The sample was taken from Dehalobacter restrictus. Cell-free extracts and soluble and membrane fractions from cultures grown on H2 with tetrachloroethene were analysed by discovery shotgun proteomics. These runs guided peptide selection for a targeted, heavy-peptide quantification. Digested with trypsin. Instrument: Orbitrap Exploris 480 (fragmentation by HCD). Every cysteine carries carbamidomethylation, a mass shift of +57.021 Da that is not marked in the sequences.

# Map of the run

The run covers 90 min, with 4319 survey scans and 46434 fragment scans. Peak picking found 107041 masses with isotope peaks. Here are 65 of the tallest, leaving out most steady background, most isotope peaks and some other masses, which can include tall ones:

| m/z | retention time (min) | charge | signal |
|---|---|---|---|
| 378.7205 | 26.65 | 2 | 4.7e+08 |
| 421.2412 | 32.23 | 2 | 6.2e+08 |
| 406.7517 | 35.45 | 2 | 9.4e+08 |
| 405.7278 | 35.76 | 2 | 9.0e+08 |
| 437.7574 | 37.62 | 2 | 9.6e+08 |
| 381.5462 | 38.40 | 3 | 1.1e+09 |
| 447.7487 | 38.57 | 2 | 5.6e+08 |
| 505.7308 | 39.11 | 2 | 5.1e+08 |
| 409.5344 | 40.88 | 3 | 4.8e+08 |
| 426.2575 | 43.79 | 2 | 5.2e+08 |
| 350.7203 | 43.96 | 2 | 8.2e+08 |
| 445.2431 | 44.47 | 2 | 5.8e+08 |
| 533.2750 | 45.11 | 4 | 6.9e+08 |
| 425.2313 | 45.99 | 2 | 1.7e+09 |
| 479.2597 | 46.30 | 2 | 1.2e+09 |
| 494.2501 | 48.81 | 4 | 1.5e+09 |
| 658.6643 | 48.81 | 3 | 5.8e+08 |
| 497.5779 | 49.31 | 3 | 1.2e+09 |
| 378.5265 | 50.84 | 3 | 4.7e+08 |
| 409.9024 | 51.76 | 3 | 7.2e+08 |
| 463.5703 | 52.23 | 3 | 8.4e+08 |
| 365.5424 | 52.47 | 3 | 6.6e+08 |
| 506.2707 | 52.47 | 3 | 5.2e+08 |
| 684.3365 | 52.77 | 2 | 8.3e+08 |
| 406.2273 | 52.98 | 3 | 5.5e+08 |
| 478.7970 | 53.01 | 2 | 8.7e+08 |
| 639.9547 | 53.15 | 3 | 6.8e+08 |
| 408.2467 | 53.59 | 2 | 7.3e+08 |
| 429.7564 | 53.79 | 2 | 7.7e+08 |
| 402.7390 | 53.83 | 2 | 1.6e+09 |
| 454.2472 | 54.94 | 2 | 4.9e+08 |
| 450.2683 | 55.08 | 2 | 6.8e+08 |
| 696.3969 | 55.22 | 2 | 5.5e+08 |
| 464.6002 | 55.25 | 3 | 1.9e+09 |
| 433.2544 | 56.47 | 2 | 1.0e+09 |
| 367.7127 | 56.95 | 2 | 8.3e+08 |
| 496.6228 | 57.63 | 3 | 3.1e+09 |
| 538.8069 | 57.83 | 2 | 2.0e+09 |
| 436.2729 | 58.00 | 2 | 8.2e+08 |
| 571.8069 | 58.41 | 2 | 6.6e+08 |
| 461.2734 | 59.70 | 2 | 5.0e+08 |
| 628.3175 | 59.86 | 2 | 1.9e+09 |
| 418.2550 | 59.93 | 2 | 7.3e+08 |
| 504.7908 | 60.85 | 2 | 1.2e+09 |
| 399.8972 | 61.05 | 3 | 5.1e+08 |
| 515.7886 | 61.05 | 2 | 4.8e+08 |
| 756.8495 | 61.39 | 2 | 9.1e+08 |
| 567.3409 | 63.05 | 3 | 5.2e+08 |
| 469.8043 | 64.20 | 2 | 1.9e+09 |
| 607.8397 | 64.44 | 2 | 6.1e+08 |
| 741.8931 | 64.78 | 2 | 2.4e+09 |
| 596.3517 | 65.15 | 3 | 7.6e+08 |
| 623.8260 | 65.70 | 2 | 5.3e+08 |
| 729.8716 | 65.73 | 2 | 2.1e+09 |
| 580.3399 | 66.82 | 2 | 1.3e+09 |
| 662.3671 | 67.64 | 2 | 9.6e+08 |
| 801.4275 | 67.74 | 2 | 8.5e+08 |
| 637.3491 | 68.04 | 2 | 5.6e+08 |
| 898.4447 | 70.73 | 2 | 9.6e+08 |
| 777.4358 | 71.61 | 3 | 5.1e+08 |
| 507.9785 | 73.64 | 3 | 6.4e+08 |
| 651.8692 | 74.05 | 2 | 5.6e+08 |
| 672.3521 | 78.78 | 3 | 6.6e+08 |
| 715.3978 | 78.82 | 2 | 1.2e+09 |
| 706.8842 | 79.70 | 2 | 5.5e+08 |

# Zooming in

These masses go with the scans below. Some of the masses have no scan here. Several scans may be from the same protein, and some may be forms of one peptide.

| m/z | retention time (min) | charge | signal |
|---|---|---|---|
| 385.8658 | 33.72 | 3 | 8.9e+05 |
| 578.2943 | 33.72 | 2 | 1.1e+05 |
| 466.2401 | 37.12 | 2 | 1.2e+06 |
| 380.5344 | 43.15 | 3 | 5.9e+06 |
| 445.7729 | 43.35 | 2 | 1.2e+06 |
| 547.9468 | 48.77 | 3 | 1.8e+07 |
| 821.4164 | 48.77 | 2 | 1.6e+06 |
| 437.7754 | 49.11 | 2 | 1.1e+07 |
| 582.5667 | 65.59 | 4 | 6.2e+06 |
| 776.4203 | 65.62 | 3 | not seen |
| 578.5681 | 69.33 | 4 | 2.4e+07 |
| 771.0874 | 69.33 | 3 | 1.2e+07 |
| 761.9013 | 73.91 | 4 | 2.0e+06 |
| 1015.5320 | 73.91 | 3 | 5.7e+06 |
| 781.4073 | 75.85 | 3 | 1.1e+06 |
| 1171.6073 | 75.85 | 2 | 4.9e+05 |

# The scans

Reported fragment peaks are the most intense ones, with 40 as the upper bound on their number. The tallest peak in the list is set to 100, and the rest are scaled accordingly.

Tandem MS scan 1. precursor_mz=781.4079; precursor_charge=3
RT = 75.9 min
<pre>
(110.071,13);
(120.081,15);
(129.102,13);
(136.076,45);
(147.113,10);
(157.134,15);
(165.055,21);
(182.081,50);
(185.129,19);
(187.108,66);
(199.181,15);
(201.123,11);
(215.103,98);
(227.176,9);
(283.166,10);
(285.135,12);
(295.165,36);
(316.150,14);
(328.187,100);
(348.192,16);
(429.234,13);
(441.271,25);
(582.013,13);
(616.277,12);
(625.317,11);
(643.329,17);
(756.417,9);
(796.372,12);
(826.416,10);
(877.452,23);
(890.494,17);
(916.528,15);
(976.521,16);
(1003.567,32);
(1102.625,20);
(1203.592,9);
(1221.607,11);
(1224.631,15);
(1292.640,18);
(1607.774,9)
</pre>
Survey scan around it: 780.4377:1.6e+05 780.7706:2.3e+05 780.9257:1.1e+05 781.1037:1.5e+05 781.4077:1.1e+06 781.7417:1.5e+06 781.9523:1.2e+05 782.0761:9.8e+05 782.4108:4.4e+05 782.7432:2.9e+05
Interpretation: DVIISDIGCVVGSHVGPGTLALY
Match confidence: high
Other possibilities: n/a
Protein: DegV family EDD domain-containing protein (GQ588_07620, A0A857DGR9)
Fragment annotation:
  110.071 imm H
  136.076 imm Y
  157.134 LA-28 internal
  182.081 y1
  185.129 LA internal
  187.108 a2
  199.181 II-28 internal
  201.123 IS internal
  215.103 b2
  227.176 II internal
  295.165 y2
  316.150 ISD internal
  328.187 b3
  348.192 y3-18
  429.234 IISD internal
  441.271 b4
  625.317 b6-18
  643.329 b6
  756.417 b7
  890.494 y9

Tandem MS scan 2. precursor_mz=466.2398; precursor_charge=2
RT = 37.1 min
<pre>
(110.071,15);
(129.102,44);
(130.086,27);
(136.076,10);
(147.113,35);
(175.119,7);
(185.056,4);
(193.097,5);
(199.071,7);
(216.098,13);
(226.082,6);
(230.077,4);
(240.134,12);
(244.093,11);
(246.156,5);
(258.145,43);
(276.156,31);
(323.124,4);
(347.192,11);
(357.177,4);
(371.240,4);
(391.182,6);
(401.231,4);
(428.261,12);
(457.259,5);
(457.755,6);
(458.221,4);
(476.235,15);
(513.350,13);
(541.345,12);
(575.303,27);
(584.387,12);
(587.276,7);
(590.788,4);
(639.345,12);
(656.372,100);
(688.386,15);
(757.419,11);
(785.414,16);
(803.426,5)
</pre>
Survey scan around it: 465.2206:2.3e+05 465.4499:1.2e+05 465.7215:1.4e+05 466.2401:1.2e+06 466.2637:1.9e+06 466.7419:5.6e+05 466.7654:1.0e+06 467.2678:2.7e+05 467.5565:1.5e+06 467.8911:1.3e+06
Interpretation: NEIVEAEK
Match confidence: very high
Other possibilities: n/a
Protein: DegV family EDD domain-containing protein (GQ588_07620, A0A857DGR9)
Fragment annotation:
  129.102 y1-18
  130.086 y1-17
  147.113 y1
  216.098 a2
  226.082 b2-18
  244.093 b2
  258.145 y2-18
  276.156 y2
  347.192 y3
  357.177 b3
  458.221 y4-18
  476.235 y4
  575.303 y5
  688.386 y6

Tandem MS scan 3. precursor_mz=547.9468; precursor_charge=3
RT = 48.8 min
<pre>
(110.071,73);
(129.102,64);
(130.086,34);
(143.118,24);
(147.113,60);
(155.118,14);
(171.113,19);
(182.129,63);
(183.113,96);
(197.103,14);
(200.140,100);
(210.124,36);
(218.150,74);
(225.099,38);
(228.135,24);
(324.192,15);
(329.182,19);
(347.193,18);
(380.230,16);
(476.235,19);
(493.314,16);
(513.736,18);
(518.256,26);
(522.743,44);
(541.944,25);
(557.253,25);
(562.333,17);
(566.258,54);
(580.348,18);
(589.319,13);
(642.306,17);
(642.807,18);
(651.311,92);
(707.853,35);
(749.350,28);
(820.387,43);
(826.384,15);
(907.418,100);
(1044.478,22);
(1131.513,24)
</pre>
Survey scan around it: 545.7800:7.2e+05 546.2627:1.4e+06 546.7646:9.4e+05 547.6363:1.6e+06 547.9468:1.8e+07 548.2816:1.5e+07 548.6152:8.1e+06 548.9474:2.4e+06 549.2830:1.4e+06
Interpretation: QVIGISHSACLEEAK
Match confidence: very high
Other possibilities: n/a
Protein: DegV family EDD domain-containing protein (GQ588_07620, A0A857DGR9)
Fragment annotation:
  110.071 imm H
  129.102 y1-18
  130.086 y1-17
  143.118 IG-28 internal
  147.113 y1
  171.113 IG internal
  197.103 SH-28 internal
  200.140 a2
  210.124 b2-18
  218.150 y2
  225.099 SH internal
  228.135 b2
  324.192 b3-17
  329.182 y3-18
  347.193 y3
  380.230 b4-18
  476.235 y4
  493.314 b5-18
  513.736 y9-18^2+
  518.256 b10-18^2+
  522.743 y9^2+
  541.944 parent-18^3+
  557.253 y10-18^2+
  566.258 y10^2+
  580.348 b6-18
  589.319 y5
  642.306 y12-18^2+
  642.807 y12-18^2+ isotope
  651.311 y12^2+
  707.853 y13^2+
  749.350 y6
  820.387 y7
  907.418 y8
  1044.478 y9
  1131.513 y10

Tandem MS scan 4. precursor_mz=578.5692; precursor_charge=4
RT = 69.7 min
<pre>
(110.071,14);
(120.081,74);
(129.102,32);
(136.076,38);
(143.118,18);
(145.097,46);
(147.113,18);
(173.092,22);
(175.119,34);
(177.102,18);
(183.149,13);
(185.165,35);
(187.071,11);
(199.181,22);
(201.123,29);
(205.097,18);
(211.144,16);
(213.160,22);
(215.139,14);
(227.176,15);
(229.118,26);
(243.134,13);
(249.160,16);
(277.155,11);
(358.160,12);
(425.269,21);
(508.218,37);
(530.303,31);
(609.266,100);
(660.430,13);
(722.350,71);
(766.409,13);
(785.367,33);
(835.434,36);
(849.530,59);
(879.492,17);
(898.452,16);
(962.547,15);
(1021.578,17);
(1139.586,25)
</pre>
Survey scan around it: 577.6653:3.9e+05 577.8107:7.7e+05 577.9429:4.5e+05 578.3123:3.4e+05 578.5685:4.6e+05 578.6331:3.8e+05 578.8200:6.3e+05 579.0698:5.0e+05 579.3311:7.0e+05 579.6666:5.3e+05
Interpretation: TAGFVAGLLDVKPILHMNTEGK
Match confidence: low
Other possibilities: n/a
Protein: DegV family EDD domain-containing protein (GQ588_07620, A0A857DGR9), if the peptide is right
Fragment annotation:
  110.071 imm H
  120.081 imm F
  129.102 y1-18
  145.097 a2
  147.113 y1
  173.092 b2
  1139.586 y10
Probably co-isolated: VEELGAGEILLTSMDR [z=3] - y1 175.119, b2 229.118, b3 358.160, y4 508.218, y5 609.266, y6 722.350, b8 785.367, y7 835.434, b9 898.452

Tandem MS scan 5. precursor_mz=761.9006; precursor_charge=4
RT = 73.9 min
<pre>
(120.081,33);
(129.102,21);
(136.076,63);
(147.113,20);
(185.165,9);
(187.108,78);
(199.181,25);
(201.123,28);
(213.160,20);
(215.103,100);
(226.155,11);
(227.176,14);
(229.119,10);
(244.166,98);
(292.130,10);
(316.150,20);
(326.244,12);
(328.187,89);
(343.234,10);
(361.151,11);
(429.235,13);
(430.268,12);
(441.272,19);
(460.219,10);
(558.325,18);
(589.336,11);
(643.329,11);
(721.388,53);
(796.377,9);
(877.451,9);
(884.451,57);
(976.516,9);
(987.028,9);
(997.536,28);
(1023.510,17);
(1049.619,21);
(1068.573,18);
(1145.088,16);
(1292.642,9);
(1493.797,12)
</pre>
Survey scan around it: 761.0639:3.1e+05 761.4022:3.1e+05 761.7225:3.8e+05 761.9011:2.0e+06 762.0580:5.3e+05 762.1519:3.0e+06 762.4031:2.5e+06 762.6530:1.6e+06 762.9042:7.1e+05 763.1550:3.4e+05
Relative to scan 1, this peptide measures about 702.37 Da heavier. Recurring here: scan 1's b2, b3, b4 and b6. Shifted by that mass: that scan's y1 to 884.451 (y7 here), y2 to 997.536 (y8 here).
Interpretation: DVIISDIGCVVGSHVGPGTLALYYQSVPK
Match confidence: very high
Other possibilities: n/a
Protein: DegV family EDD domain-containing protein (GQ588_07620, A0A857DGR9)
Fragment annotation:
  129.102 y1-18
  136.076 imm Y
  147.113 y1
  185.165 VI-28 internal
  187.108 a2
  199.181 II-28 internal
  201.123 IS internal
  213.160 VI internal
  215.103 b2
  226.155 y2-18
  227.176 II internal
  229.119 DI internal
  244.166 y2
  292.130 YQ internal
  316.150 ISD internal
  326.244 VII internal
  328.187 b3
  343.234 y3
  429.235 IISD internal
  430.268 y4
  441.272 b4
  558.325 y5
  643.329 b6
  721.388 y6
  884.451 y7
  987.028 y19^2+
  997.536 y8
  1068.573 y9
  1145.088 y22^2+
  1493.797 y14

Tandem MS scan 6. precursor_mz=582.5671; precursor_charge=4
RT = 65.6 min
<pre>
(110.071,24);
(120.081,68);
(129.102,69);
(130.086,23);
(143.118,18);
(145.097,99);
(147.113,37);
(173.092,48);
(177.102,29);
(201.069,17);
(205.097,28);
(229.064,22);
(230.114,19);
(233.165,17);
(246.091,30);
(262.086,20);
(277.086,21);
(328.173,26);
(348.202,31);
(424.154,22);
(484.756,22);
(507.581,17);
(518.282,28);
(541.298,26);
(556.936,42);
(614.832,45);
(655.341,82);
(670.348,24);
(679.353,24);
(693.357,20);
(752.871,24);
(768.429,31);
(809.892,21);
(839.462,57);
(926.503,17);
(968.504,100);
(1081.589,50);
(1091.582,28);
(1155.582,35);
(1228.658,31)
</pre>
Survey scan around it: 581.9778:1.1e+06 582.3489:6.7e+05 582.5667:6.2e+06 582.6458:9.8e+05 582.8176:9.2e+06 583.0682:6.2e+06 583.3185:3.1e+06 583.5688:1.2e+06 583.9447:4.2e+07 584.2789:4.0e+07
Interpretation: TAGFVAGLLDVKPILHM(ox)NTEGK
Match confidence: low
Other possibilities: n/a
Protein: DegV family EDD domain-containing protein (GQ588_07620, A0A857DGR9), if the peptide is right
Fragment annotation:
  110.071 imm H
  120.081 imm F
  129.102 y1-18
  130.086 y1-17
  145.097 a2
  147.113 y1
  173.092 b2
  230.114 b3
  926.503 y17^2+
  1091.582 y10-64
  1155.582 y10

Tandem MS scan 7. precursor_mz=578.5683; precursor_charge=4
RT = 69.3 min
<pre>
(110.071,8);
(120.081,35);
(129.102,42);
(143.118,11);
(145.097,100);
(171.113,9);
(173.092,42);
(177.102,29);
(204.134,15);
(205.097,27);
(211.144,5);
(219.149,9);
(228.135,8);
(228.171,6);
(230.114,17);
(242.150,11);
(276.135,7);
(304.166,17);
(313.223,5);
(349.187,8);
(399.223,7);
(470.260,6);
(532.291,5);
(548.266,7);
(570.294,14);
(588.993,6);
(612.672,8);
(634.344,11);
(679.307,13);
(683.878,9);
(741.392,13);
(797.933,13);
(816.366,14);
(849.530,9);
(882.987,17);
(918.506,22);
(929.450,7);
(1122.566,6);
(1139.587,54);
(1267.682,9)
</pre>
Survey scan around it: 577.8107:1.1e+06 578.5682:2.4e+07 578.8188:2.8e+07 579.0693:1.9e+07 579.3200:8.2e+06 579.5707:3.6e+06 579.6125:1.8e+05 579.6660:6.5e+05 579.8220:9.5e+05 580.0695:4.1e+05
Interpretation: TAGFVAGLLDVKPILHMNTEGK
Match confidence: very high
Other possibilities: n/a
Protein: DegV family EDD domain-containing protein (GQ588_07620, A0A857DGR9)
Fragment annotation:
  110.071 imm H
  120.081 imm F
  129.102 y1-18
  143.118 VA-28 internal
  145.097 a2
  171.113 VA internal
  173.092 b2
  177.102 GF-28 internal
  204.134 y2
  205.097 GF internal
  211.144 PI internal
  228.135 VAG internal
  228.171 VK internal
  230.114 b3
  242.150 AGL internal
  276.135 AGF internal
  304.166 GFV internal
  399.223 GLLD internal
  532.291 y14^3+
  548.266 y5
  570.294 y10^2+
  588.993 y16^3+
  612.672 y17^3+
  634.344 y11^2+
  679.307 y6
  683.878 y12^2+
  741.392 y13^2+
  797.933 y14^2+
  816.366 y7
  882.987 y16^2+
  918.506 y17^2+
  929.450 y8
  1122.566 y10-17
  1139.587 y10
  1267.682 y11

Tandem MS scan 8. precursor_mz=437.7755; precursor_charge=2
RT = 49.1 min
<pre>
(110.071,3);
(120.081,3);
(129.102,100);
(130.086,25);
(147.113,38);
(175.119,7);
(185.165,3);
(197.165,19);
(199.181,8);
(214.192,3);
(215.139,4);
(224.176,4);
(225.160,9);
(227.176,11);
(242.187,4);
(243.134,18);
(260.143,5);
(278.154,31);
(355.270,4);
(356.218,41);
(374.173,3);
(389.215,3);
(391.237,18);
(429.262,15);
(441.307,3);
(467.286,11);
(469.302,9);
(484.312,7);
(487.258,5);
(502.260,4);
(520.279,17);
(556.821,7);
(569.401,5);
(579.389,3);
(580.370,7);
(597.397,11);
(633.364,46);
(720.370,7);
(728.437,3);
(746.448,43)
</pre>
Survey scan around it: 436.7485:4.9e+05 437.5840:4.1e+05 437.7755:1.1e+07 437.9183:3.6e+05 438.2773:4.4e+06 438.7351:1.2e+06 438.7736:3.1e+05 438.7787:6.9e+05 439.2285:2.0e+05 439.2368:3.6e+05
Interpretation: KLIEIMK
Match confidence: very high
Other possibilities: n/a
Protein: DegV family EDD domain-containing protein (GQ588_07620, A0A857DGR9)
Fragment annotation:
  129.102 y1-18
  130.086 y1-17
  147.113 y1
  199.181 LI-28 internal
  214.192 a2
  215.139 IE-28 internal
  224.176 b2-18
  225.160 b2-17
  227.176 LI internal
  242.187 b2
  243.134 IE internal
  260.143 y2-18
  278.154 y2
  355.270 b3
  356.218 LIE internal
  374.173 EIM internal
  391.237 y3
  429.262 parent-17^2+
  467.286 b4-17
  469.302 LIEI internal
  484.312 b4
  487.258 IEIM internal
  520.279 y4
  569.401 a5
  579.389 b5-18
  580.370 b5-17
  597.397 b5
  633.364 y5
  728.437 b6
  746.448 y6

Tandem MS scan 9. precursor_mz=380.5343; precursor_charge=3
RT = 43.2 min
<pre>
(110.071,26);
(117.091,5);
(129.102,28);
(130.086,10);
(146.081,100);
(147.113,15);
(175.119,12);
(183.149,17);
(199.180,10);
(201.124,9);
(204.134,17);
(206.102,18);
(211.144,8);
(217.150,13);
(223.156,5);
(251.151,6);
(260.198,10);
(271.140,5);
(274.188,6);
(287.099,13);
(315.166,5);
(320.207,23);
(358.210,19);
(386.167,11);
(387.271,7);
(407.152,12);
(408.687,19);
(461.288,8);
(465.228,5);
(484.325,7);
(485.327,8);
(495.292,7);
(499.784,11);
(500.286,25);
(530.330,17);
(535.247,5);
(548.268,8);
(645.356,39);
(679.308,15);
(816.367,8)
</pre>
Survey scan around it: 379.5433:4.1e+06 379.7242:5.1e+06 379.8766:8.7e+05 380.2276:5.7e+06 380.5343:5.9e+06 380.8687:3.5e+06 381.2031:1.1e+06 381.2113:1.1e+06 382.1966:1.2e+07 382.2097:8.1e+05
Against scan 7, the neutral mass is about 1171.66 Da lighter. Shared peaks include scan 7's y2, y5, y6 and y7.
Interpretation: PILHMNTEGK
Match confidence: very high
Other possibilities: n/a
Protein: DegV family EDD domain-containing protein (GQ588_07620, A0A857DGR9)
Fragment annotation:
  110.071 imm H
  129.102 y1-18
  130.086 y1-17
  147.113 y1
  183.149 a2
  204.134 y2
  211.144 b2
  315.166 y3-18
  408.687 y7^2+
  461.288 b4
  465.228 y8^2+
  548.268 y5
  679.308 y6
  816.367 y7

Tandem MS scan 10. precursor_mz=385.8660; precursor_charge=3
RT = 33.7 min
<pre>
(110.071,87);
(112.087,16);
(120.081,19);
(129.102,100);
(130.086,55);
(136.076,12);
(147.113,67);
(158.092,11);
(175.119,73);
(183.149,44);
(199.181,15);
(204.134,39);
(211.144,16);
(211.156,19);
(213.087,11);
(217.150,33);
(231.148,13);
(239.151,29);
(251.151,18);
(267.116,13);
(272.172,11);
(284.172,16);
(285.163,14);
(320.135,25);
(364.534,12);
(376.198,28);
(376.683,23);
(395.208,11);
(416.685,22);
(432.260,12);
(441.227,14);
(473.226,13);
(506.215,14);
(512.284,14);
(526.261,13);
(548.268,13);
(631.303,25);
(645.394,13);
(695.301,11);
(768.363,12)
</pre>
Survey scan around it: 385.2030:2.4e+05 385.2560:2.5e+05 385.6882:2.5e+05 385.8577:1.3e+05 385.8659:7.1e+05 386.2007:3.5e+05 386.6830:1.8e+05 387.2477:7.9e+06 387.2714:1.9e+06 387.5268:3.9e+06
Relative to scan 9, the neutral mass is about 16.00 Da heavier. The peaks in common include scan 9's b2, y1, y2 and y5. Shifted by that mass, divided by the ion's charge: scan 9's y6 to 695.301, y7^2+ to 416.685, y8^2+ to 473.226.
Interpretation: PILHM(ox)NTEGK
Match confidence: very high
Other possibilities: n/a
Protein: DegV family EDD domain-containing protein (GQ588_07620, A0A857DGR9)
Fragment annotation:
  110.071 imm H
  129.102 y1-18
  130.086 y1-17
  147.113 y1
  183.149 a2
  204.134 y2
  211.144 b2
  231.148 b4^2+
  364.534 parent-64^3+
  416.685 y7^2+
  441.227 y8-64^2+
  473.226 y8^2+
  548.268 y5
  631.303 y6-64
  695.301 y6
  768.363 y7-64

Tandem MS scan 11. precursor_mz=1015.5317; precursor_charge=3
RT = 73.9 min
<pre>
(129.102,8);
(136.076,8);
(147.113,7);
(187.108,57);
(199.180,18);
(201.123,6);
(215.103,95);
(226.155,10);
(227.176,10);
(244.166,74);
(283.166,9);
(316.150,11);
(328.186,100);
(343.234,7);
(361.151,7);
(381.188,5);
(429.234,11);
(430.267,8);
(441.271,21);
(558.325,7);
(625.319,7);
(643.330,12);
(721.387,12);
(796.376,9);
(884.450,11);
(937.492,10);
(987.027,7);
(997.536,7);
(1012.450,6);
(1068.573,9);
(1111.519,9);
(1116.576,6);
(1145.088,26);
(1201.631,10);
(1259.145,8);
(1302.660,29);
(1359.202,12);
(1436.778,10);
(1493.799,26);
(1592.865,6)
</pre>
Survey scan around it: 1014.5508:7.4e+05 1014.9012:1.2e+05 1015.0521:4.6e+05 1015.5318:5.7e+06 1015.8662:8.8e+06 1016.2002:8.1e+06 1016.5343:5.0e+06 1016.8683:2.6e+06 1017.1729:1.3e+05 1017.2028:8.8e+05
The same neutral mass as scan 5, at another charge and at about the same time. The peaks in common include scan 5's y5, y6, y7, y8, y9, y14, y19^2+ and y22^2+.
Interpretation: DVIISDIGCVVGSHVGPGTLALYYQSVPK
Match confidence: very high
Other possibilities: n/a
Protein: DegV family EDD domain-containing protein (GQ588_07620, A0A857DGR9)
Fragment annotation:
  129.102 y1-18
  136.076 imm Y
  147.113 y1
  187.108 a2
  199.180 II-28 internal
  201.123 IS internal
  215.103 b2
  226.155 y2-18
  227.176 II internal
  244.166 y2
  316.150 ISD internal
  328.186 b3
  343.234 y3
  381.188 VGSH internal
  429.234 IISD internal
  430.267 y4
  441.271 b4
  558.325 y5
  625.319 b6-18
  643.330 b6
  721.387 y6
  884.450 y7
  937.492 y18^2+
  987.027 y19^2+
  997.536 y8
  1068.573 y9
  1116.576 y21^2+
  1145.088 y22^2+
  1201.631 y23^2+
  1259.145 y24^2+
  1302.660 y25^2+
  1359.202 y26^2+
  1436.778 y13
  1493.799 y14
  1592.865 y15

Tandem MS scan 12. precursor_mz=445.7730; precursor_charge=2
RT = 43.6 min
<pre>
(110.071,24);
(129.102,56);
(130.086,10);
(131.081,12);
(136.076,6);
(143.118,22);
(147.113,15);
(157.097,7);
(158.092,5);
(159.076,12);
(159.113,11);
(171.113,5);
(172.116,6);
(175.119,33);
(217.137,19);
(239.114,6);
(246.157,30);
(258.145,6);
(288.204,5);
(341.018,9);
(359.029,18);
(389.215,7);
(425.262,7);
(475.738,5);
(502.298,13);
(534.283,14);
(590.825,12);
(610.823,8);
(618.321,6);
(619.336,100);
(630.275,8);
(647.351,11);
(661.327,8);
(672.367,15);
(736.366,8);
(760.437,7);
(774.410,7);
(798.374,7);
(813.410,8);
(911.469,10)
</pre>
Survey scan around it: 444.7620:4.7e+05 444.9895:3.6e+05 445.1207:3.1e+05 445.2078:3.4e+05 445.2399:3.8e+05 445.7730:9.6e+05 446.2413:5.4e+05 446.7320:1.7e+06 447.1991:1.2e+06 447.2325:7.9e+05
Interpretation: KLIEIM(ox)K
Match confidence: low
Other possibilities: KELILM(ox)K (very low)
Protein: DegV family EDD domain-containing protein (GQ588_07620, A0A857DGR9), if the peptide is right
Fragment annotation under the best match:
  129.102 y1-18
  130.086 y1-17
  147.113 y1
Probably co-isolated: VSAVLGTHTHIQTADAR [z=4] - y1 175.119, y2 246.157, b3 258.145, y6 661.327, y7 774.410, y8 911.469

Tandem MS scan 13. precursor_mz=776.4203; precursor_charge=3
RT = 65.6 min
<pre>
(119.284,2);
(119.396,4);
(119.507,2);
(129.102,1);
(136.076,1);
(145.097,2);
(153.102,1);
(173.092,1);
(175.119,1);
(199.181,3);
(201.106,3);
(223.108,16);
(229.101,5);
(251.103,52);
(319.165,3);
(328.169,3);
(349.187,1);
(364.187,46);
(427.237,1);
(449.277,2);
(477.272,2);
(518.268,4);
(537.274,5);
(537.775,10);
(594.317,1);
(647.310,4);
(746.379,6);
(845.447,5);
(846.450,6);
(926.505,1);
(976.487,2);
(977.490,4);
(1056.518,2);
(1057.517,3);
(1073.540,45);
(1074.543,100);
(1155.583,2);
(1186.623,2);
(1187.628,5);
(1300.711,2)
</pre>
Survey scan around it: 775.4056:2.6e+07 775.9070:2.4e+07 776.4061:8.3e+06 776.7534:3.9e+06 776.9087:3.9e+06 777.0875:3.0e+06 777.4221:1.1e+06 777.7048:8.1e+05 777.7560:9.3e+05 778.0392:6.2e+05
Against scan 7, the neutral mass is about 15.99 Da heavier. The peaks in common include that scan's b2. Moved by the same mass, divided by the ion's charge: scan 7's y10 to 1155.583, y17^2+ to 926.505.
Interpretation: TAGFVAGLLDVKPILHM(ox)NTEGK
Match confidence: low
Other possibilities: n/a
Protein: DegV family EDD domain-containing protein (GQ588_07620, A0A857DGR9), if the peptide is right
Fragment annotation:
  129.102 y1-18
  145.097 a2
  173.092 b2
  926.505 y17^2+
  1155.583 y10
Probably co-isolated: SYLIPMVVEQTNR [z=2] - y1 175.119, b2 251.103, b3 364.187, b4 477.272, y4 518.268, y5 647.310, y6 746.379, y7 845.447, y8 976.487, y9 1073.540, y10 1186.623

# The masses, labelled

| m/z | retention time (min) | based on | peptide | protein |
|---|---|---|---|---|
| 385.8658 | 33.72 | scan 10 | PILHM(ox)NTEGK | DegV family EDD domain-containing protein (A0A857DGR9) |
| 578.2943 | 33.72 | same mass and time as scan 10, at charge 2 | PILHM(ox)NTEGK | DegV family EDD domain-containing protein (A0A857DGR9) |
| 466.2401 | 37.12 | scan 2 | NEIVEAEK | DegV family EDD domain-containing protein (A0A857DGR9) |
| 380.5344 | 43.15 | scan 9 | PILHMNTEGK | DegV family EDD domain-containing protein (A0A857DGR9) |
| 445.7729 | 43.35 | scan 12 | KLIEIM(ox)K (uncertain) | DegV family EDD domain-containing protein (A0A857DGR9), if the peptide is right |
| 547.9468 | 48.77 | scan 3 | QVIGISHSACLEEAK | DegV family EDD domain-containing protein (A0A857DGR9) |
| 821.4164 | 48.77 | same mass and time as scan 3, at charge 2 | QVIGISHSACLEEAK | DegV family EDD domain-containing protein (A0A857DGR9) |
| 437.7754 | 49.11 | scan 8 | KLIEIMK | DegV family EDD domain-containing protein (A0A857DGR9) |
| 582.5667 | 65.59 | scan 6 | TAGFVAGLLDVKPILHM(ox)NTEGK (uncertain) | DegV family EDD domain-containing protein (A0A857DGR9), if the peptide is right |
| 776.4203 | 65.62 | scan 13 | TAGFVAGLLDVKPILHM(ox)NTEGK (uncertain) | DegV family EDD domain-containing protein (A0A857DGR9), if the peptide is right |
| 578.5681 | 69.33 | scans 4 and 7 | TAGFVAGLLDVKPILHMNTEGK | DegV family EDD domain-containing protein (A0A857DGR9) |
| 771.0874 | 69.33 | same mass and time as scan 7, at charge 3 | TAGFVAGLLDVKPILHMNTEGK | DegV family EDD domain-containing protein (A0A857DGR9) |
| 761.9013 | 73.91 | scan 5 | DVIISDIGCVVGSHVGPGTLALYYQSVPK | DegV family EDD domain-containing protein (A0A857DGR9) |
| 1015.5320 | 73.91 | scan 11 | DVIISDIGCVVGSHVGPGTLALYYQSVPK | DegV family EDD domain-containing protein (A0A857DGR9) |
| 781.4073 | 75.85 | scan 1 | DVIISDIGCVVGSHVGPGTLALY | DegV family EDD domain-containing protein (A0A857DGR9) |
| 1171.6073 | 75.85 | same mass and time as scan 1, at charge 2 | DVIISDIGCVVGSHVGPGTLALY | DegV family EDD domain-containing protein (A0A857DGR9) |

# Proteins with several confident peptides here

- Scans 1, 2, 3, 5, 7, 8, 9, 10 and 11: 7 peptides of DegV family EDD domain-containing protein (GQ588_07620, A0A857DGR9). These scans cover residues 176-197, 213-242 and 256-284 of its 285 residues. Scans 4, 6, 12 and 13 may belong here too.